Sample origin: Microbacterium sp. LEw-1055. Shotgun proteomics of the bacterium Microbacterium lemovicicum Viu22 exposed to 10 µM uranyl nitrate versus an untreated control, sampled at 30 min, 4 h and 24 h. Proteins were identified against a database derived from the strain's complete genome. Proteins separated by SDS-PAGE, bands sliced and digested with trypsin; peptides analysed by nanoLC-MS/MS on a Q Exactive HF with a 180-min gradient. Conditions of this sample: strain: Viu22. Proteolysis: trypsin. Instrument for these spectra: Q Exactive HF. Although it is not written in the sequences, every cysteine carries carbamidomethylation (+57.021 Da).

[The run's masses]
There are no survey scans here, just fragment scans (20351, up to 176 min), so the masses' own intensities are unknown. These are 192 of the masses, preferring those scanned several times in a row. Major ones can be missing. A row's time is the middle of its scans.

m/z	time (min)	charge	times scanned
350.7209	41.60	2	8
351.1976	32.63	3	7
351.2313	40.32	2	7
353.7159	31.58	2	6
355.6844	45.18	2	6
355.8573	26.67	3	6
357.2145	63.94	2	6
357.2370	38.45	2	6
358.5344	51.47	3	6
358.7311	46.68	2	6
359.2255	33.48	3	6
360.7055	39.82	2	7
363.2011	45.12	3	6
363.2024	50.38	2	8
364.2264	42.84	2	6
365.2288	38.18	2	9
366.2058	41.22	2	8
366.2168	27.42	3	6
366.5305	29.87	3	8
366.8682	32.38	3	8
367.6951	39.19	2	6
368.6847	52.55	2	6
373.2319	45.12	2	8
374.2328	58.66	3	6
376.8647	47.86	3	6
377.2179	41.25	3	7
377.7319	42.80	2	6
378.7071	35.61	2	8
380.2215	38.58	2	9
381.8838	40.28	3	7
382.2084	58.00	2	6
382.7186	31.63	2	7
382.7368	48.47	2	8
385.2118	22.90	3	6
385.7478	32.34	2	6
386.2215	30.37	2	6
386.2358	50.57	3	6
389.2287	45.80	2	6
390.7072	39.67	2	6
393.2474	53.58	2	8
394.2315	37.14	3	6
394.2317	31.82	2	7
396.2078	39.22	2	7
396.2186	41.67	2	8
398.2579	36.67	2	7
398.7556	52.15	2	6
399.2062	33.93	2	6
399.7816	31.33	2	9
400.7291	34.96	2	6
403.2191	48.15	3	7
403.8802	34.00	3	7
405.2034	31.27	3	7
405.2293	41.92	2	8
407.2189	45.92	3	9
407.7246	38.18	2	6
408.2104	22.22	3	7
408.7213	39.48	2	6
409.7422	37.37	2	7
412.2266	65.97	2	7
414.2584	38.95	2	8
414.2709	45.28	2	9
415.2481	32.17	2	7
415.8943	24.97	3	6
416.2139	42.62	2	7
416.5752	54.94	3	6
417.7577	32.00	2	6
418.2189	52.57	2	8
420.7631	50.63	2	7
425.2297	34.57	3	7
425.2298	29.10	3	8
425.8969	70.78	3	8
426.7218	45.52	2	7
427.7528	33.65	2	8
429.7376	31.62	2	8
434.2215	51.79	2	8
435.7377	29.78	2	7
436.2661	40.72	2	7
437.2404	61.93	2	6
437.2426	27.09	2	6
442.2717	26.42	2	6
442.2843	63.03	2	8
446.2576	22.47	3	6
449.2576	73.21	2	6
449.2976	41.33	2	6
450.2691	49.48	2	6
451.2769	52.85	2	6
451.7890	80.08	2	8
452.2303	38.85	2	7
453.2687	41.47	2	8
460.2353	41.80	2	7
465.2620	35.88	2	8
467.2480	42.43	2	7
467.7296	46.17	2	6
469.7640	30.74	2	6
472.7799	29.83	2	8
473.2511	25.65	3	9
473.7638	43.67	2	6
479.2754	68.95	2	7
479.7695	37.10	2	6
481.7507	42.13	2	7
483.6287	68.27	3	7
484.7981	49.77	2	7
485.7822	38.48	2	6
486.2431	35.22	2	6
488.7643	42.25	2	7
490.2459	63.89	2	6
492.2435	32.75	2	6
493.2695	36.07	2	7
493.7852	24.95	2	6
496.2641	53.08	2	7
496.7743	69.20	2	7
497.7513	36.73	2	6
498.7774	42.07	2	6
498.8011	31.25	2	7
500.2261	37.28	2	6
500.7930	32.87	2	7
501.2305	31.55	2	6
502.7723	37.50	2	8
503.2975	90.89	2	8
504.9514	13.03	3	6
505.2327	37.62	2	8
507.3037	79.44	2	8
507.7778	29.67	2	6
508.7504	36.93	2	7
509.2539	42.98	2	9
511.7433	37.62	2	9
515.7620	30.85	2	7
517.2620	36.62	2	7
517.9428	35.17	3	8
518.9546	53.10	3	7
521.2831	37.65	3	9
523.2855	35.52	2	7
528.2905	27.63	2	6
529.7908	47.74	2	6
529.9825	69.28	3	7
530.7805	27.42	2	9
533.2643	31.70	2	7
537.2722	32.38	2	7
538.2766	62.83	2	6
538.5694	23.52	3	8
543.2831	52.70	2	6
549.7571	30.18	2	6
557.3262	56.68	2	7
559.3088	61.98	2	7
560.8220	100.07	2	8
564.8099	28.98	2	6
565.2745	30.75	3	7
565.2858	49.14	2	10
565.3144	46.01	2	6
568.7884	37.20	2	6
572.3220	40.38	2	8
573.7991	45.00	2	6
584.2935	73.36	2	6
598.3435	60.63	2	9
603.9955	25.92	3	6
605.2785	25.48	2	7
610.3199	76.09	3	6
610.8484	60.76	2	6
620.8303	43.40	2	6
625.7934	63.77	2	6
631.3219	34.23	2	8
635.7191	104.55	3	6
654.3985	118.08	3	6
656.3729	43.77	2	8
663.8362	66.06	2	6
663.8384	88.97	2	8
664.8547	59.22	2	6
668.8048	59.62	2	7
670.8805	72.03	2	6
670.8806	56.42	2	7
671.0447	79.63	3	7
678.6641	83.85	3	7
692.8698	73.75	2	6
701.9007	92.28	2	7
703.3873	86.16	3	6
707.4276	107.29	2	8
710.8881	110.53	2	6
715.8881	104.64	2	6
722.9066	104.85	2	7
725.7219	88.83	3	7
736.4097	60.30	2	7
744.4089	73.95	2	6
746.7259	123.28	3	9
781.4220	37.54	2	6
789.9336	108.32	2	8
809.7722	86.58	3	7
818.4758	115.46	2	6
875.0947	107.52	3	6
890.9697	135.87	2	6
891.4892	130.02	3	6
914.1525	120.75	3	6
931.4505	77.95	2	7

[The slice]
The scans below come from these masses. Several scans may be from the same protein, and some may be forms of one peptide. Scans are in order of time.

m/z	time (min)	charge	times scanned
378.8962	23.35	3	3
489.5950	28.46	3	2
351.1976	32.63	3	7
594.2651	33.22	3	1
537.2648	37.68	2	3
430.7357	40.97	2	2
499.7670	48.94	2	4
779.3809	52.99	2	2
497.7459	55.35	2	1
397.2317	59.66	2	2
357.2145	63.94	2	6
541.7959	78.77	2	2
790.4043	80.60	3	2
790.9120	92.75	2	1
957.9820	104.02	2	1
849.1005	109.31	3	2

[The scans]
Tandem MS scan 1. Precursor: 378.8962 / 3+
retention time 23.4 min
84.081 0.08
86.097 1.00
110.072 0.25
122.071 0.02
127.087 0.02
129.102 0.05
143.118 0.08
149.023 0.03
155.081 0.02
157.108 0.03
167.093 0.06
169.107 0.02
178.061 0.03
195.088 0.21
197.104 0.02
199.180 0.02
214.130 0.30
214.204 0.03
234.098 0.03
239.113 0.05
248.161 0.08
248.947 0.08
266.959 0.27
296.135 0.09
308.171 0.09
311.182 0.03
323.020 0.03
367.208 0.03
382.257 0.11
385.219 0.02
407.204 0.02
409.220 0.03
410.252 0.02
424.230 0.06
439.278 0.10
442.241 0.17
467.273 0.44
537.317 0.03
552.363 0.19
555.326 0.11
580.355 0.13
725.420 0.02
Leading candidate: RGPVGLIGHTK
ID confidence: confident, 99%
Not ruled out: none
From: ferredoxin--NADP(+) reductase (PWF71_13845, A0AAJ5SKX8, Microbacterium maritypicum)
Assignments:
* 248.161 = y2
* 385.219 = y3
* 442.241 = y4
* 555.326 = y5
* 214.130 = b2
* 311.182 = b3
* 410.252 = b4
* 467.273 = b5
* 580.355 = b6
* 129.102 = y1-H2O
* 367.208 = y3-H2O
* 424.230 = y4-H2O
* 537.317 = y5-H2O
* 197.104 = b2-NH3
* 382.257 = a4
* 439.278 = a5
* 552.363 = a6
* 127.087 = int GP-CO
* 155.081 = int GP
* 167.093 = int GH-CO
* 195.088 = int GH
* 239.113 = int HT
* 296.135 = int GHT
* 308.171 = int IGH
* 409.220 = int IGHT
* 84.081 = immonium K-NH3
* 86.097 = immonium L/I
* 110.072 = immonium H

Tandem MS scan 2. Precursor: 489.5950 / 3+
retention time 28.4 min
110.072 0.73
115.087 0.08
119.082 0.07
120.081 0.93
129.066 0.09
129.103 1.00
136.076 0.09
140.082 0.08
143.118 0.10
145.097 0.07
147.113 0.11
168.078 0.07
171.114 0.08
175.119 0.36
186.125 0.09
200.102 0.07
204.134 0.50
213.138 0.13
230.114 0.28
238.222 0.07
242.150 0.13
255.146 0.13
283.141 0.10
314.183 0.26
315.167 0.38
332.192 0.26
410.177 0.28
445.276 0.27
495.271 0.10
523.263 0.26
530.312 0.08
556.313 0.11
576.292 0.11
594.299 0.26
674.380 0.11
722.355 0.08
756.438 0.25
Leading candidate: TGGHGIAQATQLQGK
ID confidence: confident, 99%
Not ruled out: none
Assignments:
* 147.113 = y1
* 204.134 = y2
* 332.192 = y3
* 445.276 = y4
* 674.380 = y6
* 410.177 = b5
* 523.263 = b6
* 594.299 = b7
* 722.355 = b8
* 129.103 = y1-H2O
* 186.125 = y2-H2O
* 314.183 = y3-H2O
* 315.167 = y3-NH3
* 556.313 = y5-NH3
* 168.078 = b4-H2O 2+
* 576.292 = b7-H2O
* 143.118 = int GI-CO
* 171.114 = int GI
* 200.102 = int AQ
* 230.114 = int TQ
* 242.150 = int QL
* 110.072 = immonium H

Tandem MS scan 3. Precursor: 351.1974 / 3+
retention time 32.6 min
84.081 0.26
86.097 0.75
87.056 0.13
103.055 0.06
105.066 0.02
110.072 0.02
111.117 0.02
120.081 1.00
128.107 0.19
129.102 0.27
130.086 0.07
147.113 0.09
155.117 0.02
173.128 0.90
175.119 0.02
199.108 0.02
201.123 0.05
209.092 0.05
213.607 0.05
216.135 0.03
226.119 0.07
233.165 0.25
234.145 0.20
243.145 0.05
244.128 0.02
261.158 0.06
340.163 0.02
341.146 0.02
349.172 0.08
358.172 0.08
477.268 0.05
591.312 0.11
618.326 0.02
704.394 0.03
Leading candidate: SIFLNKDSK
ID confidence: confident, 99%
Not ruled out: none
Assignments:
* 147.113 = y1
* 234.145 = y2
* 349.172 = y3
* 477.268 = y4
* 591.312 = y5
* 704.394 = y6
* 201.123 = b2
* 129.102 = y1-H2O
* 130.086 = y1-NH3
* 216.135 = y2-H2O
* 173.128 = a2
* 233.165 = int IF-CO
* 243.145 = int NK
* 244.128 = int KD
* 261.158 = int IF
* 358.172 = int NKD
* 84.081 = immonium K-NH3
* 86.097 = immonium L/I
* 87.056 = immonium N
* 120.081 = immonium F

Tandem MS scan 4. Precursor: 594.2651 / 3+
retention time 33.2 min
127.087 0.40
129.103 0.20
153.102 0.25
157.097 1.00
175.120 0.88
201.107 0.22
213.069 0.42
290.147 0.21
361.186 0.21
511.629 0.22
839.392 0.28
Leading candidate: VGAGPMGEQDHGFHADR
ID confidence: probable, 90%
Not ruled out: none
From: RNA polymerase-binding protein RbpA (rbpA, A0A147EZW9, Microbacterium testaceum)
Assignments:
* 175.120 = y1
* 290.147 = y2
* 361.186 = y3
* 839.392 = y7
* 157.097 = b2
* 129.103 = a2

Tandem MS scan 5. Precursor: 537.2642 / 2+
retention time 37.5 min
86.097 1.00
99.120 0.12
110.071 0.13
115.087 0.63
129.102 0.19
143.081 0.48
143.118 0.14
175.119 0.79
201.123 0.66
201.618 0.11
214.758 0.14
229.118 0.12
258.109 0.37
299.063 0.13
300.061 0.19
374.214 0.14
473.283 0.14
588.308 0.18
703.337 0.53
Leading candidate: AADLDDVAQR
ID confidence: confident, 99%
Not ruled out: none
From: Phosphoenolpyruvate-protein phosphotransferase (MTE01_03030, A0A4Y3QIM5, Microbacterium testaceum)
Assignments:
* 175.119 = y1
* 374.214 = y3
* 473.283 = y4
* 588.308 = y5
* 703.337 = y6
* 143.081 = b2
* 258.109 = b3
* 115.087 = a2
* 201.123 = int DL-CO
* 229.118 = int DL
* 86.097 = immonium L/I

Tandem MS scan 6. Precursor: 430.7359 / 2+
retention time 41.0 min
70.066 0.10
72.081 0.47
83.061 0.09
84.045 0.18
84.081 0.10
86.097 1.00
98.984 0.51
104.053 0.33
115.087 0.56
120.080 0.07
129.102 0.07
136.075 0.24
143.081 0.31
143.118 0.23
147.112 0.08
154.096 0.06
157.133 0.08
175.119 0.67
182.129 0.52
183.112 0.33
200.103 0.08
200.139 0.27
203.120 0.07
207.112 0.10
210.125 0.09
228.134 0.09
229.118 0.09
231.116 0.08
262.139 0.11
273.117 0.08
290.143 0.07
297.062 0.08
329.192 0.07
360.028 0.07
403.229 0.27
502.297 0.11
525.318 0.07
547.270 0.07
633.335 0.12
Leading candidate: QVMVIDR
ID confidence: confident, 99%
Not ruled out: none
From: ferredoxin--NADP(+) reductase (PWF71_13845, A0AAJ5SKX8, Microbacterium maritypicum)
Assignments:
* 175.119 = y1
* 290.143 = y2
* 403.229 = y3
* 502.297 = y4
* 633.335 = y5
* 228.134 = b2
* 273.117 = y2-NH3
* 210.125 = b2-H2O
* 200.139 = a2
* 203.120 = int VM-CO
* 229.118 = int ID
* 231.116 = int VM
* 72.081 = immonium V
* 84.045 = immonium Q-NH3
* 86.097 = immonium L/I
* 104.053 = immonium M

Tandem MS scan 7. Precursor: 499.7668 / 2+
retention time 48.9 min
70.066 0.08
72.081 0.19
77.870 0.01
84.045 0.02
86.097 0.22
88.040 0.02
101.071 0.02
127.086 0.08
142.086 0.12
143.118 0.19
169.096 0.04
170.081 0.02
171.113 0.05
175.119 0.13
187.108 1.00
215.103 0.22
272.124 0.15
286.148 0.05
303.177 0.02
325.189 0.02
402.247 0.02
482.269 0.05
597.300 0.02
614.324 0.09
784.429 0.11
Leading candidate: DVGIDPVQR
ID confidence: confident, 99%
Not ruled out: none
Assignments:
* 175.119 = y1
* 303.177 = y2
* 402.247 = y3
* 614.324 = y5
* 784.429 = y7
* 215.103 = b2
* 272.124 = b3
* 286.148 = y2-NH3
* 482.269 = y4-NH3
* 88.040 = a1
* 187.108 = a2
* 143.118 = int GI-CO
* 171.113 = int GI
* 325.189 = int PVQ
* 70.066 = immonium P
* 72.081 = immonium V
* 84.045 = immonium Q-NH3
* 86.097 = immonium L/I
* 101.071 = immonium Q

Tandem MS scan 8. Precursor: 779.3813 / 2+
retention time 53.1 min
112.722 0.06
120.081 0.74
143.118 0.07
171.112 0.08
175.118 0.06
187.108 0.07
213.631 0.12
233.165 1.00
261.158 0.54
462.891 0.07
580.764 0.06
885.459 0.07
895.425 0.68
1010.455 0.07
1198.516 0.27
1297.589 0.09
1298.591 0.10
Leading candidate: FIVSTDPEEHVER
ID confidence: probable, 90%
Not ruled out: none
Assignments:
* 175.118 = y1
* 895.425 = y7
* 1010.455 = y8
* 1198.516 = y10
* 1297.589 = y11
* 261.158 = b2
* 233.165 = a2
* 187.108 = int VS
* 120.081 = immonium F
* 1298.591 = y11 13C

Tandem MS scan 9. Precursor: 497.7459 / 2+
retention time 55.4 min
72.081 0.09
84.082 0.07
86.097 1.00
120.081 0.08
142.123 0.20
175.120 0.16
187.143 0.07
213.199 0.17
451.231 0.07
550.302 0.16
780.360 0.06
Leading candidate: LTDDVFER
ID confidence: confident, 99%
Not ruled out: none
Assignments:
* 175.120 = y1
* 451.231 = y3
* 550.302 = y4
* 780.360 = y6
* 187.143 = a2
* 72.081 = immonium V
* 86.097 = immonium L/I
* 120.081 = immonium F

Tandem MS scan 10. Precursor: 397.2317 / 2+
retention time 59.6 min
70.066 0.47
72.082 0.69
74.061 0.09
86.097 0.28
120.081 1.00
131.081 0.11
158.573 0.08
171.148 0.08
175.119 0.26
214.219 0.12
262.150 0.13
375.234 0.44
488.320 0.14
Leading candidate: GTFLLSR
ID confidence: confident, 99%
Not ruled out: none
From: Short chain dehydrogenase (MTE01_30440, A0A4Y3QQA6, Microbacterium testaceum)
Assignments:
* 175.119 = y1
* 262.150 = y2
* 375.234 = y3
* 488.320 = y4
* 131.081 = a2
* 74.061 = immonium T
* 86.097 = immonium L/I
* 120.081 = immonium F

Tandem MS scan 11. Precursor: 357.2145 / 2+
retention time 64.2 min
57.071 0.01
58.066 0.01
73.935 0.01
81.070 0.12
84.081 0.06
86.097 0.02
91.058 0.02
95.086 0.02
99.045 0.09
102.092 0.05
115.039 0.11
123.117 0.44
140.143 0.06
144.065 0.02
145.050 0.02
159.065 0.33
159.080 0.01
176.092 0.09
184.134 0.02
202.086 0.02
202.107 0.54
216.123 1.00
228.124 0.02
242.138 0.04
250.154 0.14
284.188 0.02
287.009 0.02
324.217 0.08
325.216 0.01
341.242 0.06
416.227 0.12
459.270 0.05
Leading candidate: unknown

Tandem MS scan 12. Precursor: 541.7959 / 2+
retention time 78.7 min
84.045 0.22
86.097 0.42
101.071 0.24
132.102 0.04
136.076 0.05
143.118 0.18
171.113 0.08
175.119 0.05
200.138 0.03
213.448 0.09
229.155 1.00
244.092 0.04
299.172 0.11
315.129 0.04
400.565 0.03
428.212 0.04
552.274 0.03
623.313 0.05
Leading candidate: GLQAENIQPL
ID confidence: probable, 90%
Not ruled out: none
Assignments:
* 132.102 = y1
* 229.155 = y2
* 171.113 = b2
* 299.172 = b3
* 143.118 = a2
* 244.092 = int EN
* 315.129 = int AEN
* 428.212 = int AENI
* 84.045 = immonium E-H2O
* 86.097 = immonium L/I
* 101.071 = immonium Q

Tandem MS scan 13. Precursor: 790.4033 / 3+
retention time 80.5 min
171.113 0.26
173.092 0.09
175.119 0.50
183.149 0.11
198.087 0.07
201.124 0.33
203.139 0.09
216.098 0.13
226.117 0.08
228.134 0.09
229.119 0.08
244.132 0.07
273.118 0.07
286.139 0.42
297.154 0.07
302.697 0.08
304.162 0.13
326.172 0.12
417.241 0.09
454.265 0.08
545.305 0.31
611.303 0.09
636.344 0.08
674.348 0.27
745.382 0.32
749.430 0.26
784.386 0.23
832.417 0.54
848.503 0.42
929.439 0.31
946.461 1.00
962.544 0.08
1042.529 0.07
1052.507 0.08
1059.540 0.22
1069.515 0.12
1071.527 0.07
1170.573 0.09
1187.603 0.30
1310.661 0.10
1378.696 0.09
Leading candidate: LGDPLDKNTDIGAINSAEQLER
ID confidence: confident, 99%
Not ruled out: none
Assignments:
* 175.119 = y1
* 304.162 = y2
* 417.241 = y3
* 545.305 = y4
* 674.348 = y5
* 745.382 = y6
* 832.417 = y7
* 946.461 = y8
* 1059.540 = y9
* 1187.603 = y11
* 1042.529 = y19 2+
* 171.113 = b2
* 286.139 = b3
* 611.303 = b6
* 1069.515 = b10
* 1310.661 = b13
* 929.439 = y8-NH3
* 1170.573 = y11-NH3
* 198.087 = int NT-H2O
* 201.124 = int LD-CO
* 216.098 = int NT
* 228.134 = int IN
* 229.119 = int LD
* 273.118 = int NSA
* 326.172 = int DPL
* 454.265 = int PLDK
Further peaks fit a co-eluting peptide: AAIATHALVNTAEDLA (2+, m/z 790.92): y2 203.139, b7 636.344, b8 749.430, b9 848.503, b10 962.544, b14 1378.696

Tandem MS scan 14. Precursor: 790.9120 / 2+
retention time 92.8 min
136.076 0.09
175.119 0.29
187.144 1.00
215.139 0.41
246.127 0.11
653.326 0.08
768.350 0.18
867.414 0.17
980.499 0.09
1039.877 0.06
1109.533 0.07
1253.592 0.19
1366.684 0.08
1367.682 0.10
Leading candidate: TILGSELVDVTYDR
ID confidence: confident, 99%
Not ruled out: none
Assignments:
* 175.119 = y1
* 653.326 = y5
* 768.350 = y6
* 867.414 = y7
* 980.499 = y8
* 1109.533 = y9
* 1253.592 = y11
* 1366.684 = y12
* 215.139 = b2
* 187.144 = a2
* 136.076 = immonium Y
* 1367.682 = y12 13C

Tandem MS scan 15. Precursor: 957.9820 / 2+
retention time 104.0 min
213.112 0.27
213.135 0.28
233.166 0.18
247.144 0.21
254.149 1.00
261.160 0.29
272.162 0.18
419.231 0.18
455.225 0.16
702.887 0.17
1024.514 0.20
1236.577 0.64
Leading candidate: ATVFIFPDLNTGNNTYK
ID confidence: probable, 90%
Not ruled out: none
Assignments:
* 1024.514 = y9
* 1236.577 = y11
* 272.162 = b3
* 419.231 = b4
* 254.149 = b3-H2O
* 233.166 = int FI-CO
* 247.144 = int VF
* 261.160 = int FI

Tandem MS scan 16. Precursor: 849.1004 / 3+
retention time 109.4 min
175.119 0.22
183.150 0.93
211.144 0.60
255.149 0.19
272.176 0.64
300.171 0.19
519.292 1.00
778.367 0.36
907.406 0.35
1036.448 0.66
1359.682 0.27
Leading candidate: WLETAGVNTLTPLIEESGDGTVSR
ID confidence: probable, 90%
Not ruled out: none
Assignments:
* 175.119 = y1
* 519.292 = y5
* 778.367 = y8
* 907.406 = y9
* 1036.448 = y10
* 1359.682 = y13
* 300.171 = b2
* 272.176 = a2
* 183.150 = int PL-CO
* 211.144 = int PL

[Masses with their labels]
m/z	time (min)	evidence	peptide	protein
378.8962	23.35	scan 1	RGPVGLIGHTK	ferredoxin--NADP(+) reductase (A0AAJ5SKX8)
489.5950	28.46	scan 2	TGGHGIAQATQLQGK	-
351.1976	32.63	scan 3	SIFLNKDSK	-
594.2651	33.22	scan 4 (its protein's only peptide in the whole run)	VGAGPMGEQDHGFHADR	rbpA (rests on one peptide)
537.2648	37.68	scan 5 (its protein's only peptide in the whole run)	AADLDDVAQR	Phosphoenolpyruvate-protein phosphotransferase (A0A4Y3QIM5) (rests on one peptide)
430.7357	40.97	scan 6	QVMVIDR	ferredoxin--NADP(+) reductase (A0AAJ5SKX8)
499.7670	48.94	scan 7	DVGIDPVQR	-
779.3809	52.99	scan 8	FIVSTDPEEHVER	-
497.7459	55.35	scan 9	LTDDVFER	-
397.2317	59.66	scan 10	GTFLLSR	Short chain dehydrogenase (A0A4Y3QQA6)
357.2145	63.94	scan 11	no label	-
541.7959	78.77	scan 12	GLQAENIQPL	-
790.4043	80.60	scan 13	LGDPLDKNTDIGAINSAEQLER	-
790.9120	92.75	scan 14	TILGSELVDVTYDR	-
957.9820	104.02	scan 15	ATVFIFPDLNTGNNTYK	-
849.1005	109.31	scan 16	WLETAGVNTLTPLIEESGDGTVSR	-

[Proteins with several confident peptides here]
- Scans 1 and 6: 2 peptides of ferredoxin--NADP(+) reductase (PWF71_13845, A0AAJ5SKX8, Microbacterium maritypicum). These scans cover residues 241-247 and 368-378 of its 457 residues.